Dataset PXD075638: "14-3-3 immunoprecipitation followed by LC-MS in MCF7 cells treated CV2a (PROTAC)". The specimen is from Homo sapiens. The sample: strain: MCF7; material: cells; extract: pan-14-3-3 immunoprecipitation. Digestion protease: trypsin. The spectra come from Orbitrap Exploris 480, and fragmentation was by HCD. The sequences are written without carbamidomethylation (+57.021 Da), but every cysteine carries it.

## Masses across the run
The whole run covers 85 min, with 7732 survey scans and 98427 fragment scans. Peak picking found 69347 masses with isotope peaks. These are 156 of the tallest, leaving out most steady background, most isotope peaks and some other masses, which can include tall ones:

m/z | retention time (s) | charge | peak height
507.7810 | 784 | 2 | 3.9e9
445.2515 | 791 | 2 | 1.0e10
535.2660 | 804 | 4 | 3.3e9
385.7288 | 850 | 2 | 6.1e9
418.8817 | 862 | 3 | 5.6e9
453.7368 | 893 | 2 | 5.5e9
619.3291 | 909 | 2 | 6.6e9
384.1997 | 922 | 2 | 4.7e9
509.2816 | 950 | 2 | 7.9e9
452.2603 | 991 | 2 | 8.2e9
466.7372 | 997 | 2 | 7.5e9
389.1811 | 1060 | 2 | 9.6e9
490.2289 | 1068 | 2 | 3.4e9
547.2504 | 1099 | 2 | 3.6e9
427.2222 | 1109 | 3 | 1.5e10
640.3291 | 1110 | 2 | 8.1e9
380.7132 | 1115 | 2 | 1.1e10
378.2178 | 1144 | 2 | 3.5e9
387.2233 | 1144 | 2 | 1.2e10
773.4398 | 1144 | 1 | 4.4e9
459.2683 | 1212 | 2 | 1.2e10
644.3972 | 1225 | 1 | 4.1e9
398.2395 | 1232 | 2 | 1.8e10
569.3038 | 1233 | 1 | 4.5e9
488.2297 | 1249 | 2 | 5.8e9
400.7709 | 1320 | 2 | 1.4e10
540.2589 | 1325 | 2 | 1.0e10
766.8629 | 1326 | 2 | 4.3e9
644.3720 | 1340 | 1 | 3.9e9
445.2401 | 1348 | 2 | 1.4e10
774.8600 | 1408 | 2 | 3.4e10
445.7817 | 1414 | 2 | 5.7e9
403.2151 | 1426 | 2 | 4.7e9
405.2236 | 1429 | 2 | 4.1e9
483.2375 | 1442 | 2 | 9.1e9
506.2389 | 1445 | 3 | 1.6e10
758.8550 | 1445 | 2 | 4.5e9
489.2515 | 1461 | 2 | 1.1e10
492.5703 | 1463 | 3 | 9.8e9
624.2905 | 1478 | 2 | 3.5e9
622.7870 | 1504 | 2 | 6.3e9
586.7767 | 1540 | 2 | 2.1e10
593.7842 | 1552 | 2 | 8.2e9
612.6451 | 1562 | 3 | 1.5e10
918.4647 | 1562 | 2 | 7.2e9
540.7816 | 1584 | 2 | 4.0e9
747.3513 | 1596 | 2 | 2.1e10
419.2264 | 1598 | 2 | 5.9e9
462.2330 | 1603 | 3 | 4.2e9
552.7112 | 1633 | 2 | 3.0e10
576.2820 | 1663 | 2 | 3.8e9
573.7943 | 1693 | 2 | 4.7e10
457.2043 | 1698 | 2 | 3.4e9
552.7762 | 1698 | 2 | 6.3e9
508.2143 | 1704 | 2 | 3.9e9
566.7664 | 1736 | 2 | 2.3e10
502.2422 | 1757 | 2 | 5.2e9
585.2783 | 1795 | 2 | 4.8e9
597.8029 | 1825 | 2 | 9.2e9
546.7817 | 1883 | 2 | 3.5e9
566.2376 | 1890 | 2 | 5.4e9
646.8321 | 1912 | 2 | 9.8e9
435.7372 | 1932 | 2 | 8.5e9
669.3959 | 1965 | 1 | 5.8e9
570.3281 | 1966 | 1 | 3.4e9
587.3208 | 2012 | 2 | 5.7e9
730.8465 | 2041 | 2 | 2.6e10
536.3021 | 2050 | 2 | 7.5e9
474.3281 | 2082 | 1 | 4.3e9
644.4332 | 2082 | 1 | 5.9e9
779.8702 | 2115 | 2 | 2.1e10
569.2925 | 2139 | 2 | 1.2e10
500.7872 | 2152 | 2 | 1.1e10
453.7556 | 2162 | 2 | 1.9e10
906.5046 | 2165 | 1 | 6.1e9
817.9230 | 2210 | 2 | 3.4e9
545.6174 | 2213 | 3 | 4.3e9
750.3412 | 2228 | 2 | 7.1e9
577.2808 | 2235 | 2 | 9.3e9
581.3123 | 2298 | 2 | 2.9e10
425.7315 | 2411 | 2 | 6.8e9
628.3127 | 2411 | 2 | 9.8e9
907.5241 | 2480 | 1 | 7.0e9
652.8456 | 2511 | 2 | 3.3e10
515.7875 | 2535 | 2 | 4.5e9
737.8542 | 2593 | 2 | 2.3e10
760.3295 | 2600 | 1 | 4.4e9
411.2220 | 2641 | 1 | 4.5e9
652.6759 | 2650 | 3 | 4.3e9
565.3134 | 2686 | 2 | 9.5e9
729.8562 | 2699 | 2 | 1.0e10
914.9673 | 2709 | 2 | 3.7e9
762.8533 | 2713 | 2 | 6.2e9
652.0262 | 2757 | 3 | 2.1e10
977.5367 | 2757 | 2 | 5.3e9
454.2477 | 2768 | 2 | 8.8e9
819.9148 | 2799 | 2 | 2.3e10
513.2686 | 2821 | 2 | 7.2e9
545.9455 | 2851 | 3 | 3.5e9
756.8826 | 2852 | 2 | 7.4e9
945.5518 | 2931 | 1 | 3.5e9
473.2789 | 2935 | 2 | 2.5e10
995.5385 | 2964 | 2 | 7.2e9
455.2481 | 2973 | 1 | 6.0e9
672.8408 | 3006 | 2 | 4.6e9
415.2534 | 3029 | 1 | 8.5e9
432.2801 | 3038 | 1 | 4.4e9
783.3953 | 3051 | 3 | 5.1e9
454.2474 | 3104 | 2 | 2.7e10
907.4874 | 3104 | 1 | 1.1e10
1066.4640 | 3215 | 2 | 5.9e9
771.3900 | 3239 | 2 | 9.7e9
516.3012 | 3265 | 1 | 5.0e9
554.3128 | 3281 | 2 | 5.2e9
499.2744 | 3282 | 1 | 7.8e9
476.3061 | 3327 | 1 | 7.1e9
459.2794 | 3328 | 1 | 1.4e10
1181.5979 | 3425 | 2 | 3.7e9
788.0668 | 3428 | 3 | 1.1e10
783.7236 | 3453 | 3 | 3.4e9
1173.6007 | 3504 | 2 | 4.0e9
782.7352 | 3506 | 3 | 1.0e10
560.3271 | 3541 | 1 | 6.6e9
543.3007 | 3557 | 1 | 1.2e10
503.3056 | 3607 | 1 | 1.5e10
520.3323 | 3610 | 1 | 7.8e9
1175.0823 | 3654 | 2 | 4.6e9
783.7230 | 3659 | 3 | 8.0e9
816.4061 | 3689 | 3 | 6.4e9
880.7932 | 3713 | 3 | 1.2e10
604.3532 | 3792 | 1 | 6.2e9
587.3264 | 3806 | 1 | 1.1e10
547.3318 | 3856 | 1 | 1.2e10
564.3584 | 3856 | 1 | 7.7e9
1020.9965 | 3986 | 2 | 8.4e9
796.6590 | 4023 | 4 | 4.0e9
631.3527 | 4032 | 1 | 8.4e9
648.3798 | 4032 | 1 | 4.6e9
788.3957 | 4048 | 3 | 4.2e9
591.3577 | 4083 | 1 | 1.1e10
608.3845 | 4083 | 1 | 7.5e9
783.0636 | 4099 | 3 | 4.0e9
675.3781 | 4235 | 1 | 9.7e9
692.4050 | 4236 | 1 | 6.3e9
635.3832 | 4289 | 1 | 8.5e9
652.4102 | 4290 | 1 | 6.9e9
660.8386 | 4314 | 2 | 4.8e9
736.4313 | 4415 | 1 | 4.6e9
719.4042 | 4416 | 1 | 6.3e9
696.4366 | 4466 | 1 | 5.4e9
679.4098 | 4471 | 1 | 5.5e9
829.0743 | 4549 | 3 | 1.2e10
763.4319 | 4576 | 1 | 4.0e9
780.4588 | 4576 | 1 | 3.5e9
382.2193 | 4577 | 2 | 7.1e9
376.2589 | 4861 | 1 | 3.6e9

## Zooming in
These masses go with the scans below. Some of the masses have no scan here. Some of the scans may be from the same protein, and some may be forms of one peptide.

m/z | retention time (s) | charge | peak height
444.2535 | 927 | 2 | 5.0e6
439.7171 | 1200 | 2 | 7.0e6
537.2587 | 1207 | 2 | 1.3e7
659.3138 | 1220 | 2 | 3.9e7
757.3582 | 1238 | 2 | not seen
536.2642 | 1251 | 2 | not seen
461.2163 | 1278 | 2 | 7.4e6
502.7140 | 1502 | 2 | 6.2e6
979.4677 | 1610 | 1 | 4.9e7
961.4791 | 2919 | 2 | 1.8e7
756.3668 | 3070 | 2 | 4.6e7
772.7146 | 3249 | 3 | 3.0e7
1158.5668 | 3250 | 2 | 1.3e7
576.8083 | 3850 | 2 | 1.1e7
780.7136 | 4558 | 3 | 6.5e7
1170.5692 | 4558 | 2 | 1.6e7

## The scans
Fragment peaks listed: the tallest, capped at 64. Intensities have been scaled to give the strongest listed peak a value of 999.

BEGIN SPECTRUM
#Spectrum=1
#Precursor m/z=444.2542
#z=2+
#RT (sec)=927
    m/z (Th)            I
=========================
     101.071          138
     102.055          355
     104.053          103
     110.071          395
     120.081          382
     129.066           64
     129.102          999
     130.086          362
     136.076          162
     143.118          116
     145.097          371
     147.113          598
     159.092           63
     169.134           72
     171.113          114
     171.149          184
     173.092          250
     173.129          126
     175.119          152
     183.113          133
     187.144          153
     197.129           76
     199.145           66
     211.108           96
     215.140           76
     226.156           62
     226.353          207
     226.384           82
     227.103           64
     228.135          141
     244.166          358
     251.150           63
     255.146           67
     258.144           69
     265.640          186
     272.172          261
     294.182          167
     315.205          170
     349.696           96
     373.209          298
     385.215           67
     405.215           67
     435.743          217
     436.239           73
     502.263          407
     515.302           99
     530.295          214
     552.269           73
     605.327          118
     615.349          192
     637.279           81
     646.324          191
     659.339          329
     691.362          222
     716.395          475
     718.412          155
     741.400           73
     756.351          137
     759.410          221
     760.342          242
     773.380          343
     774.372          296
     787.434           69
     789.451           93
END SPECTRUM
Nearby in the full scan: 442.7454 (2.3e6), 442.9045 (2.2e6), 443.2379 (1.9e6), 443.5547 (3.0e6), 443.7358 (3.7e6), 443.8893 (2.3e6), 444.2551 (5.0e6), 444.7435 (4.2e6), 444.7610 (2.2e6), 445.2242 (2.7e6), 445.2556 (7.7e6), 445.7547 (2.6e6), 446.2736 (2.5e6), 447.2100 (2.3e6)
Fragment matches: 147.11 = y1, 373.21 = y3, 646.32 = y5, 759.41 = y6, 515.30 = b4, 741.40 = b6, 129.10 = y1-H2O, 130.09 = y1-NH3, 258.14 = y2-H2O, 435.74 = prec-NH3^2, 102.06 = immonium E
Suggested sequence: KLCIPEK - highly likely, 95%

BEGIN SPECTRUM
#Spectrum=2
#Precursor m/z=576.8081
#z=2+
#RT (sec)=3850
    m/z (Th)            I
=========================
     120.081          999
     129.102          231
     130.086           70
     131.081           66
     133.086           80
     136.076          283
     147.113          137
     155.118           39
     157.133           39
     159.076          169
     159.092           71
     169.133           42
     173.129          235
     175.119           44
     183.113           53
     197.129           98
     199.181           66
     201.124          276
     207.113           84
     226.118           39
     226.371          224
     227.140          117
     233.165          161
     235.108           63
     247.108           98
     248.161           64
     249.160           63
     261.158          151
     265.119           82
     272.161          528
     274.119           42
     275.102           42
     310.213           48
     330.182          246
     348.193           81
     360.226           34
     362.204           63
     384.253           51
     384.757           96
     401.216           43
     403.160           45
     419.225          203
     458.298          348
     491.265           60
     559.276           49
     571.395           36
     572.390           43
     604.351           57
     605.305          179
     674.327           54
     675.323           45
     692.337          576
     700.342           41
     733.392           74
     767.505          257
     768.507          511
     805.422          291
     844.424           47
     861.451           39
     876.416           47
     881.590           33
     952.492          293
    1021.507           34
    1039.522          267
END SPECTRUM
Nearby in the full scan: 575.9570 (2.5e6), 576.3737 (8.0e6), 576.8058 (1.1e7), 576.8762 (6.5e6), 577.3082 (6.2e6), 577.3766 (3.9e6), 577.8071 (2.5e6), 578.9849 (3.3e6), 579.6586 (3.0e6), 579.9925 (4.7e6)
Fragment matches: 147.11 = y1, 261.16 = y2, 362.20 = y3, 419.23 = y4, 605.31 = y5, 692.34 = y6, 805.42 = y7, 952.49 = y8, 1039.52 = y9, 201.12 = b2, 348.19 = b3, 129.10 = y1-H2O, 130.09 = y1-NH3, 401.22 = y4-H2O, 674.33 = y6-H2O, 1021.51 = y9-H2O, 183.11 = b2-H2O, 330.18 = b3-H2O, 173.13 = a2, 131.08 = internal GT-CO, 159.08 = internal GT, 207.11 = internal SF-CO, 235.11 = internal SF, 274.12 = internal SW, 120.08 = immonium F, 159.09 = immonium W
Suggested sequence: LSFLSWGTNK - almost certain, 99%

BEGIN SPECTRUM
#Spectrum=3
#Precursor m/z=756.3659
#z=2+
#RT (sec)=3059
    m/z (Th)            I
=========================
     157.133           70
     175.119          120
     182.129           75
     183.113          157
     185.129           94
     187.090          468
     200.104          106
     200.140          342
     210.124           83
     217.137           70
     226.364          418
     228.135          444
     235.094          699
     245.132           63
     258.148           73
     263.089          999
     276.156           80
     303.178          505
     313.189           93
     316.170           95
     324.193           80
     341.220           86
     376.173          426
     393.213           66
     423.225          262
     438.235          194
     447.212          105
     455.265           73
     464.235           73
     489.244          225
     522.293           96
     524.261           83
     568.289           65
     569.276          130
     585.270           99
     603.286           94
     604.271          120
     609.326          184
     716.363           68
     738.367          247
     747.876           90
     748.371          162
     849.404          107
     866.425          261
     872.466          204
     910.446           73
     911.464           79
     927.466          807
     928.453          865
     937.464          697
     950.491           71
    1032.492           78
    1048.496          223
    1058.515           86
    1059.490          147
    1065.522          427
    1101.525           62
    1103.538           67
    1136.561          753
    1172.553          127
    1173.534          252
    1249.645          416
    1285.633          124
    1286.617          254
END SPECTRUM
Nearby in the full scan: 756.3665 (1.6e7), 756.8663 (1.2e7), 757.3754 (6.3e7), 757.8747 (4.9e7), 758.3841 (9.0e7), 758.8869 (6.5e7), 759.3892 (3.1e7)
Fragment matches: 276.16 = y2, 423.23 = y3, 522.29 = y4, 609.33 = y5, 738.37 = y6, 866.43 = y7, 937.46 = y8, 1065.52 = y9, 1136.56 = y10, 1249.65 = y11, 263.09 = b2, 376.17 = b3, 447.21 = b4, 258.15 = y2-H2O, 849.40 = y7-NH3, 1048.50 = y9-NH3, 524.26 = y9-H2O^2, 235.09 = a2, 157.13 = internal LA-CO, 185.13 = internal LA, 200.10 = internal AQ, 217.14 = internal ML-CO, 245.13 = internal ML, 313.19 = internal LAQ, 316.17 = internal MLA
Suggested sequence: MMLAQAQESVFEK - almost certain, 99%

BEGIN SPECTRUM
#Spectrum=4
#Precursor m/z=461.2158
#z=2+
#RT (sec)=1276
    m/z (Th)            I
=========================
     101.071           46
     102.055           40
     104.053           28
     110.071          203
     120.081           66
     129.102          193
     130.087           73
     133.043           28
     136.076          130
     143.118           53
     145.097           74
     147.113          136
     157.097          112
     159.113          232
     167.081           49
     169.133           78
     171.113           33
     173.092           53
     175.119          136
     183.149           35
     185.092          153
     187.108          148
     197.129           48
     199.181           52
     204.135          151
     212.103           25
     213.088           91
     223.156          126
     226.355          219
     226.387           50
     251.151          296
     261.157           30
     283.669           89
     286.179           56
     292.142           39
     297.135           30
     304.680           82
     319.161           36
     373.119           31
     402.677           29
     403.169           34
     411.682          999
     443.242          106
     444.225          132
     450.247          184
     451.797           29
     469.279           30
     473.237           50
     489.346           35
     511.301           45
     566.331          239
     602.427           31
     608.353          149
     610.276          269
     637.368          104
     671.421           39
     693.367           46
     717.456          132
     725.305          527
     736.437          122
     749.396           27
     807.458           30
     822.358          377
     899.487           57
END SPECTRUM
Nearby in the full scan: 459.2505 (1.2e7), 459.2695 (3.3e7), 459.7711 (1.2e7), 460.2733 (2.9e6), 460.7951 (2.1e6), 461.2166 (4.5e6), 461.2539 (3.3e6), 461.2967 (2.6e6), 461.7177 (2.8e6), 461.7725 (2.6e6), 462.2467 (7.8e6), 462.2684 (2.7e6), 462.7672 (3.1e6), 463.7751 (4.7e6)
Fragment matches: 175.12 = y1, 450.25 = y3, 610.28 = y4, 725.31 = y5, 822.36 = y6, 411.68 = y6^2, 197.13 = b2, 402.68 = y6-H2O^2, 403.17 = y6-NH3^2, 169.13 = a2, 373.12 = internal PDC, 101.07 = immonium Q, 120.08 = immonium F, 133.04 = immonium C(cam)
Suggested sequence: VPDCFQR - almost certain, 99%
Likely interfering peptide: SVVAPPGAPK/2 at m/z 461.77, with 147.11 = y1, 187.11 = b2, 286.18 = b3, 469.28 = y5, 566.33 = y6, 637.37 = y7, 736.44 = y8

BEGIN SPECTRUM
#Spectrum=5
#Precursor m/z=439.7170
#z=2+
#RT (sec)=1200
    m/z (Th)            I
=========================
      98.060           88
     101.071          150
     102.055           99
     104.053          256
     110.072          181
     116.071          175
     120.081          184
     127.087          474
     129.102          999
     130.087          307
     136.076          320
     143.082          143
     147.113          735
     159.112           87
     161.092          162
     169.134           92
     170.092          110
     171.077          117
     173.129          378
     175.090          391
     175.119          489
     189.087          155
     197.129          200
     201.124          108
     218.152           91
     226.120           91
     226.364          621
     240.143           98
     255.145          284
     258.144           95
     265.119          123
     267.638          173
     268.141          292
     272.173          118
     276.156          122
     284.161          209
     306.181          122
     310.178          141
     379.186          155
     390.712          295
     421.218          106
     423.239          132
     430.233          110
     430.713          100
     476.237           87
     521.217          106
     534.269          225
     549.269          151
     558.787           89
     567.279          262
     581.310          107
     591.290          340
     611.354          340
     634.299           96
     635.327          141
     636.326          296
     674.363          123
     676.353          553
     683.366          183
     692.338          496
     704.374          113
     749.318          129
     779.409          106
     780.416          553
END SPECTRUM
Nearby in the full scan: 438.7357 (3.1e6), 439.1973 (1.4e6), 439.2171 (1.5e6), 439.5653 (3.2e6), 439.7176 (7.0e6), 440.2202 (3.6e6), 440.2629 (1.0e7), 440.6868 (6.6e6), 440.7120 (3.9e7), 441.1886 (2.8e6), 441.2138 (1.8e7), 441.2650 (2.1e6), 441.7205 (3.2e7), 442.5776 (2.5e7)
Fragment matches: 147.11 = y1, 218.15 = y2, 476.24 = y4, 676.35 = y6, 129.10 = y1-H2O, 130.09 = y1-NH3, 201.12 = y2-NH3, 175.09 = a2, 430.71 = prec-H2O^2, 102.06 = immonium E, 104.05 = immonium M
Suggested sequence: AMSLEEAK - almost certain, 98%

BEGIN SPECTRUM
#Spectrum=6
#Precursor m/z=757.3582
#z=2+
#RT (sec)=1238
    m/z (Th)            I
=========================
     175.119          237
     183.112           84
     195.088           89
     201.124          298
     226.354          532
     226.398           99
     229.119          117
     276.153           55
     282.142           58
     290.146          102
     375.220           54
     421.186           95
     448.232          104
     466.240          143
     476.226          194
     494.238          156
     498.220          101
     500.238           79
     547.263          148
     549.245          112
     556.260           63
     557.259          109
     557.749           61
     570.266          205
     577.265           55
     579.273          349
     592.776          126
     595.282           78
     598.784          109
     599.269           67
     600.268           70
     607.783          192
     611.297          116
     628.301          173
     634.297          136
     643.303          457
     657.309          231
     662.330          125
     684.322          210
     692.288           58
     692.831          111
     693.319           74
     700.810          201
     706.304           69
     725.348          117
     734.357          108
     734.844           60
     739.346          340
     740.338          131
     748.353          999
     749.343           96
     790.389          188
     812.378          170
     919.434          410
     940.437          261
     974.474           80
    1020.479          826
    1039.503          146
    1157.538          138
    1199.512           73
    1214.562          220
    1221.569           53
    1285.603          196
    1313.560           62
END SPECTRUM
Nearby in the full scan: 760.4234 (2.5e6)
Fragment matches: 175.12 = y1, 290.15 = y2, 476.23 = y3, 547.26 = y4, 684.32 = y5, 812.38 = y6, 940.44 = y7, 1039.50 = y8, 600.27 = y9^2, 700.81 = y11^2, 201.12 = b2, 692.29 = y11-NH3^2, 183.11 = b2-H2O, 556.26 = b5-H2O, 1020.48 = b9-H2O, 748.35 = prec-H2O^2
Suggested sequence: ISNCVQQHAWDR - highly likely, 90%

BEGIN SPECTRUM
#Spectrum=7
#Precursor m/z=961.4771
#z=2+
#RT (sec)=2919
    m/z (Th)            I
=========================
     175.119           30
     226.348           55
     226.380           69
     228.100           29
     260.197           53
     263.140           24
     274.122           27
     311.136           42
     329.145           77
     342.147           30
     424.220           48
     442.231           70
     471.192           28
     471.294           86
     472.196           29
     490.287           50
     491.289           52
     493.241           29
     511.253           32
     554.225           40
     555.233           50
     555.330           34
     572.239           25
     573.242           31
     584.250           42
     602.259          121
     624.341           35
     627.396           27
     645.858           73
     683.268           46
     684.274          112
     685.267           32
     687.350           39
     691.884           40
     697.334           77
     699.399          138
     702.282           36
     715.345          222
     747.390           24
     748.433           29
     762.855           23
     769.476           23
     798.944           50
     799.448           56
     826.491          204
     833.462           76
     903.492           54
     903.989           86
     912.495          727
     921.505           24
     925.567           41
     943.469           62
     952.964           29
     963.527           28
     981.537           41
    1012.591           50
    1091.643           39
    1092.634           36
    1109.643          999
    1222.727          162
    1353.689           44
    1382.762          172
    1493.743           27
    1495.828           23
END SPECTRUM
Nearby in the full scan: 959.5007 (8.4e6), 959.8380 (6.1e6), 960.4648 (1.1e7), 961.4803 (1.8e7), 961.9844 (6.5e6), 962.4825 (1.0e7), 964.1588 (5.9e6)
Fragment matches: 471.29 = y4, 627.40 = y5, 769.48 = y7, 826.49 = y8, 925.57 = y9, 1012.59 = y10, 1109.64 = y11, 555.33 = y11^2, 1222.73 = y12, 1382.76 = y13, 691.88 = y13^2, 1495.83 = y14, 748.43 = y14^2, 798.94 = y15^2, 1091.64 = y11-H2O, 1092.63 = y11-NH3, 833.46 = y16-H3PO4^2, 228.10 = b3-H3PO4, 329.15 = b4-H3PO4, 442.23 = b5-H3PO4, 602.26 = b6-H3PO4, 715.35 = b7-H3PO4, 1353.69 = b14-H3PO4, 912.50 = prec-H3PO4^2, 952.96 = prec-NH3^2, 274.12 = internal LC, 799.45 = y15^2 iso1
Suggested sequence: SAS(+79.97)TLCLPSVGAARPQVK - more likely than not, 80%; else S(+79.97)ASTLCLPSVGAARPQVK - less likely, 15%
Localization is not certain.

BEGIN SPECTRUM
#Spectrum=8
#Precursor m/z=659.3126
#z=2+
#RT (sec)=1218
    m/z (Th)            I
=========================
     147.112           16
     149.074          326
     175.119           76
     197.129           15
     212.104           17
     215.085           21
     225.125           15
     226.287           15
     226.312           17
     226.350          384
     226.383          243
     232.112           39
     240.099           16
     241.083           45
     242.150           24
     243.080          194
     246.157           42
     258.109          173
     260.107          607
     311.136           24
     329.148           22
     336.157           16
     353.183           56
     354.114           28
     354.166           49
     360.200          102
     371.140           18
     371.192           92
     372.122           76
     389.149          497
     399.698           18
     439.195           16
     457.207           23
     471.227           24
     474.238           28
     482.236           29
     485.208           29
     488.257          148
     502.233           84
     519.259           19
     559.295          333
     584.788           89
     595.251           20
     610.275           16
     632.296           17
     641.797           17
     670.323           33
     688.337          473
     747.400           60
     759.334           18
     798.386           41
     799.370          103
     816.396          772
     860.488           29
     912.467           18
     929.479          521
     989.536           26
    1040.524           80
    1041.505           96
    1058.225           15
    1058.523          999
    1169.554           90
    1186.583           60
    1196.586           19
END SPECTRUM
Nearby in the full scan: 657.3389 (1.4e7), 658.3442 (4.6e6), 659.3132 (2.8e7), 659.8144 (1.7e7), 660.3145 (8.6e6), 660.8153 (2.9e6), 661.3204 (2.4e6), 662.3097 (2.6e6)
Fragment matches: 175.12 = y1, 246.16 = y2, 360.20 = y3, 488.26 = y4, 559.30 = y5, 688.34 = y6, 816.40 = y7, 929.48 = y8, 1058.52 = y9, 1186.58 = y10, 260.11 = b2, 389.15 = b3, 502.23 = b4, 759.33 = b6, 471.23 = y4-NH3, 670.32 = y6-H2O, 336.16 = y6-NH3^2, 798.39 = y7-H2O, 799.37 = y7-NH3, 399.70 = y7-H2O^2, 1041.51 = y9-NH3, 1169.55 = y10-NH3, 584.79 = y10-H2O^2, 243.08 = b2-NH3, 371.14 = b3-H2O, 372.12 = b3-NH3, 485.21 = b4-NH3, 232.11 = a2, 474.24 = a4, 240.10 = internal QE-H2O, 242.15 = internal LQ, 258.11 = internal QE, 311.14 = internal QEA-H2O, 329.15 = internal QEA, 353.18 = internal QEL-H2O, 371.19 = internal QEL, 457.21 = internal QEAQ
Suggested sequence: MQELQEAQNAR - almost certain, 99%

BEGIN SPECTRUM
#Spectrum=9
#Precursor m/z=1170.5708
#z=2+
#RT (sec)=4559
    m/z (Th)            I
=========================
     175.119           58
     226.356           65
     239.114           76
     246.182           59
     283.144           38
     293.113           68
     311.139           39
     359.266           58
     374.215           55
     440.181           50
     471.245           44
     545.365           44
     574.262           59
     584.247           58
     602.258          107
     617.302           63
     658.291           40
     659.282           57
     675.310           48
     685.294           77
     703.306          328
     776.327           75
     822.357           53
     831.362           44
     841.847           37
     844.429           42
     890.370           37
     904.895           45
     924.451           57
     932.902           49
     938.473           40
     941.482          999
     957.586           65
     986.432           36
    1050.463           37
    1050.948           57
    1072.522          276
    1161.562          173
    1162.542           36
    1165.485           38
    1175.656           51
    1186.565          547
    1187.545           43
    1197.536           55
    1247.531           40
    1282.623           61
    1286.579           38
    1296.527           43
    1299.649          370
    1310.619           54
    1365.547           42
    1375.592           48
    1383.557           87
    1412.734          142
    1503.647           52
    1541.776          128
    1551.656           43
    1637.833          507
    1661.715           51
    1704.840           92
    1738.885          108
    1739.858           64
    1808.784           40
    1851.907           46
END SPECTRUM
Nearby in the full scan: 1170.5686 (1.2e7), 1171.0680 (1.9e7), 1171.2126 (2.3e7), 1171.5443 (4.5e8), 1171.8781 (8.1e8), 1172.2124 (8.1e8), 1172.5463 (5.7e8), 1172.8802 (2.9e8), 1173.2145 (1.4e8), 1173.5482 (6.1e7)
Fragment matches: 246.18 = y2, 359.27 = y3, 545.37 = y5, 957.59 = y9, 1175.66 = y11, 1637.83 = y15, 1738.89 = y16, 938.47 = y17^2, 602.26 = b5, 703.31 = b6, 1050.46 = b9, 1165.49 = b10, 1296.53 = b11, 1383.56 = b12, 1551.66 = b14, 776.33 = b14^2, 841.85 = b15^2, 584.25 = b5-H2O, 685.29 = b6-H2O, 1365.55 = b12-H2O, 932.90 = b17-H2O^2, 574.26 = a5, 675.31 = a6, 1161.56 = prec-H2O^2
Suggested sequence: DTFTHTPSYDMSPAMLSVLVK - almost certain, 99%

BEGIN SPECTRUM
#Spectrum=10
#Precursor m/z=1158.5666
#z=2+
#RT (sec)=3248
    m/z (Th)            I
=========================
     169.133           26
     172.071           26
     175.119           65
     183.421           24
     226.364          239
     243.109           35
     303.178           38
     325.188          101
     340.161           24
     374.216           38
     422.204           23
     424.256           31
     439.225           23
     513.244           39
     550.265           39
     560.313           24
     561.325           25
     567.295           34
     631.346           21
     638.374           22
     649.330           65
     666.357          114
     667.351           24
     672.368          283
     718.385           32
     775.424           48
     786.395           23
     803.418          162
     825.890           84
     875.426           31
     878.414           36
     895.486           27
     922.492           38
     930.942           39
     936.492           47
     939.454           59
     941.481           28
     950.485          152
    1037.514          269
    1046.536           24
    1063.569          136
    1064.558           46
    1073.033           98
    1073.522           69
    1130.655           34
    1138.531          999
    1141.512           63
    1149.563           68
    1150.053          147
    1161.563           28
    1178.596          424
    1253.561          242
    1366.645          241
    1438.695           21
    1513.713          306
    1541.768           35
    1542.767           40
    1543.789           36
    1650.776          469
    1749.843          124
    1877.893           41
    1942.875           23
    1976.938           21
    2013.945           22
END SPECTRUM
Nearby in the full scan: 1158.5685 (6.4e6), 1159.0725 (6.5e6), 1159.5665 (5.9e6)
Fragment matches: 175.12 = y1, 303.18 = y3, 374.22 = y4, 560.31 = y6, 631.35 = y7, 718.39 = y8, 878.41 = y9, 1138.53 = y11, 1253.56 = y12, 1366.65 = y13, 1513.71 = y14, 1650.78 = y15, 825.89 = y15^2, 1749.84 = y16, 875.43 = y16^2, 1877.89 = y17, 939.45 = y17^2, 1037.51 = y19^2, 1073.03 = y20^2, 172.07 = b2, 243.11 = b3, 340.16 = b4, 439.23 = b5, 567.30 = b6, 666.36 = b7, 803.42 = b8, 950.49 = b9, 1063.57 = b10, 1178.60 = b11, 2013.95 = b19, 930.94 = y17-NH3^2, 422.20 = b5-NH3, 550.27 = b6-NH3, 649.33 = b7-NH3, 786.40 = b8-NH3, 1046.54 = b10-NH3, 1161.56 = b11-NH3, 775.42 = a8, 922.49 = a9, 1149.56 = prec-H2O^2, 1150.05 = prec-NH3^2, 325.19 = internal PVQ, 424.26 = internal PVQV, 513.24 = internal HFLD
Suggested sequence: GNAPVQVHFLDPYCSASVAGAR - almost certain, 99%

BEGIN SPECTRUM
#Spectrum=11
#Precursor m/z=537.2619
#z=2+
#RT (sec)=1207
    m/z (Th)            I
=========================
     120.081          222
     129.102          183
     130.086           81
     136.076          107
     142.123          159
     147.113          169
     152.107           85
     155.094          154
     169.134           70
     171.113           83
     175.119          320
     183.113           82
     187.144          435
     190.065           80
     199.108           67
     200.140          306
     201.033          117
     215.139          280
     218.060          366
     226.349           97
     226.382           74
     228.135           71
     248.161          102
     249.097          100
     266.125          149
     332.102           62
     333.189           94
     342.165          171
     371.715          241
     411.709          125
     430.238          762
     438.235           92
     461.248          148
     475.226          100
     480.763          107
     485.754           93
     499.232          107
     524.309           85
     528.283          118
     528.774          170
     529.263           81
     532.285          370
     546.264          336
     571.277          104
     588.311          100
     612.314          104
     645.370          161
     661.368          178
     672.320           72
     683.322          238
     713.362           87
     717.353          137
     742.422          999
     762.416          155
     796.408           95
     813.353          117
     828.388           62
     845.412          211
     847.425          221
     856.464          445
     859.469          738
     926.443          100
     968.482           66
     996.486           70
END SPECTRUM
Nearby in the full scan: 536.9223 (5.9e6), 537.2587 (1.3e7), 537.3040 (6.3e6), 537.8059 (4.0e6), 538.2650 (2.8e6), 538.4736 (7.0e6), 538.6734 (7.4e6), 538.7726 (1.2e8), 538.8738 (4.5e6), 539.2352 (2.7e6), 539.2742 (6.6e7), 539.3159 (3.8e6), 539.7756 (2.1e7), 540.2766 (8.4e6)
Fragment matches: 175.12 = y1, 333.19 = y3, 461.25 = y4, 532.29 = y5, 645.37 = y6, 742.42 = y7, 371.72 = y7^2, 856.46 = y8, 218.06 = b2, 332.10 = b3, 190.07 = a2
Suggested sequence: GCNPLAQTGR - almost certain, 99%
Likely interfering peptide: HQAFEAELHANADR/3 at m/z 536.92, with 266.13 = b2, 475.23 = y4, 546.26 = y5, 683.32 = y6, 796.41 = y7, 813.35 = b7, 926.44 = b8, 996.49 = y9

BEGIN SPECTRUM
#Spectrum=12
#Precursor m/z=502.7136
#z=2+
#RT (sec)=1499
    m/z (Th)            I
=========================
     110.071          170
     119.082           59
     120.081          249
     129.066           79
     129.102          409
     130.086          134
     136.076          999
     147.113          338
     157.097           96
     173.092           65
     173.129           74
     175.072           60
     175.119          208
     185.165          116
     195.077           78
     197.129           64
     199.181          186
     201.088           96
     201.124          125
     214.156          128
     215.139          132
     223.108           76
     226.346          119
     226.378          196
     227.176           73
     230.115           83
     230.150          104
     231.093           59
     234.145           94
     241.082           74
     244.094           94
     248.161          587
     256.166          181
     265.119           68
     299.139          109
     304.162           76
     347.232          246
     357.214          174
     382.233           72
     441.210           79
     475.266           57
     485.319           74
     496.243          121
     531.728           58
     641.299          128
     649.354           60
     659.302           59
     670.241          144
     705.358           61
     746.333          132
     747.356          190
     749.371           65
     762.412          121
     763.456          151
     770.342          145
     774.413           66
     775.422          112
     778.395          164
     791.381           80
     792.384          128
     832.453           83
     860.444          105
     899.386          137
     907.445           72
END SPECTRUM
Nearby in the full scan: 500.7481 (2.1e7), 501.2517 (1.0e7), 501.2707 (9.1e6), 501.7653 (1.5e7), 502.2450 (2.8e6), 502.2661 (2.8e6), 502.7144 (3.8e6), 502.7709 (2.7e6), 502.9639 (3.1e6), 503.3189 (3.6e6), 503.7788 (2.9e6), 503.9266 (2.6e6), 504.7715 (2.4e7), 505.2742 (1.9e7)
Fragment matches: 147.11 = y1, 234.15 = y2, 496.24 = y4, 659.30 = y5, 746.33 = y6, 129.10 = y1-H2O, 130.09 = y1-NH3, 641.30 = y5-H2O, 241.08 = b2-H2O, 231.09 = a2, 120.08 = immonium F, 136.08 = immonium Y
Suggested sequence: EESYDFSK - almost certain, 99%

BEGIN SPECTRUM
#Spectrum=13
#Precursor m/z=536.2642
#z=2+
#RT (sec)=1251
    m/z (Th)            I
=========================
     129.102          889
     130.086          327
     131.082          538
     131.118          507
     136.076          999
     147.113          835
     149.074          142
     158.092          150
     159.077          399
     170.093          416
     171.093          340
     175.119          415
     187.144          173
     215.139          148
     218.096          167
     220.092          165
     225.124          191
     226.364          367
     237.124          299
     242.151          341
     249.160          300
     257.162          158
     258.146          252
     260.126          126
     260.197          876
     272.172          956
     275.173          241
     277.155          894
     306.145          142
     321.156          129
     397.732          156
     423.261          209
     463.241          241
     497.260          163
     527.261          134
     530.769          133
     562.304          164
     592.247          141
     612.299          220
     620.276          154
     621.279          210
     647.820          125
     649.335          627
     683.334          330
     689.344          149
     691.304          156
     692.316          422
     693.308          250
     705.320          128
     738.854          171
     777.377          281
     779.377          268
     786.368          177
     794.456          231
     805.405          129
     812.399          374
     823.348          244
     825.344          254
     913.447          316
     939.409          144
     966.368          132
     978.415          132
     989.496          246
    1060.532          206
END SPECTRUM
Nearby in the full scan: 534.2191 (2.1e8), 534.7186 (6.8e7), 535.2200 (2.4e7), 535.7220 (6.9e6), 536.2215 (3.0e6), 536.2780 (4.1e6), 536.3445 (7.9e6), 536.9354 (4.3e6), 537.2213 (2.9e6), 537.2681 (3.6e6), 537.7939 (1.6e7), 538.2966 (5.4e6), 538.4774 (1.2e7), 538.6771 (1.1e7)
Fragment matches: 147.11 = y1, 275.17 = y2, 463.24 = y4, 562.30 = y5, 649.34 = y6, 812.40 = y7, 913.45 = y8, 159.08 = b2, 260.13 = b3, 129.10 = y1-H2O, 130.09 = y1-NH3, 257.16 = y2-H2O, 258.15 = y2-NH3, 131.08 = a2, 527.26 = prec-H2O^2, 136.08 = immonium Y
Suggested sequence: SATYSVGMQK - highly likely, 90%

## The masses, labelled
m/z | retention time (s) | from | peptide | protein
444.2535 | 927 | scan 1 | KLCIPEK | UBR5
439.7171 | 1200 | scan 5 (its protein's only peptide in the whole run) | AMSLEEAK | UTP14A (or a close relative) (rests on one peptide)
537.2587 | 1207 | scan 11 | GCNPLAQTGR | RHPN2
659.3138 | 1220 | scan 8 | MQELQEAQNAR | TJP2
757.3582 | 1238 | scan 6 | ISNCVQQHAWDR | DOCK5
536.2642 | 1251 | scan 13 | SATYSVGMQK | RHPN2 (or a close relative)
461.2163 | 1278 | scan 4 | VPDCFQR | UBR5
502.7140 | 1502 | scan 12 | EESYDFSK | TJP2
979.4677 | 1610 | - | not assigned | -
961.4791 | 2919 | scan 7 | SAS(+79.97)TLCLPSVGAARPQVK (site uncertain) | RHPN2 (or a close relative)
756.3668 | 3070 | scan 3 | MMLAQAQESVFEK | RHPN2
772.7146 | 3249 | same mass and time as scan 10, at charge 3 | GNAPVQVHFLDPYCSASVAGAR | RHPN2
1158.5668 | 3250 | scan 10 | GNAPVQVHFLDPYCSASVAGAR | RHPN2
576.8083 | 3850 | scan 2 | LSFLSWGTNK | RHPN2 (or a close relative)
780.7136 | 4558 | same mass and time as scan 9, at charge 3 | DTFTHTPSYDMSPAMLSVLVK | RHPN2
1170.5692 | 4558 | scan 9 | DTFTHTPSYDMSPAMLSVLVK | RHPN2

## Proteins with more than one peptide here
- Scans 1 and 4: 2 peptides of E3 ubiquitin-protein ligase UBR5 (UBR5, O95071). These scans cover residues 727-733 and 737-743 of its 2799 residues.
- Scans 2, 3, 7, 9, 10, 11 and 13: 7 peptides of Rhophilin-2 (RHPN2, Q8IUC4). These scans cover residues 24-33, 261-294, 532-553, 604-613, 638-647 and 652-669 of its 686 residues. 3 of the peptides could also come from a close relative.
- Scans 8 and 12: 2 peptides of Tight junction protein 2 (TJP2, Q9UDY2). These scans cover residues 1004-1011 and 1097-1107 of its 1190 residues.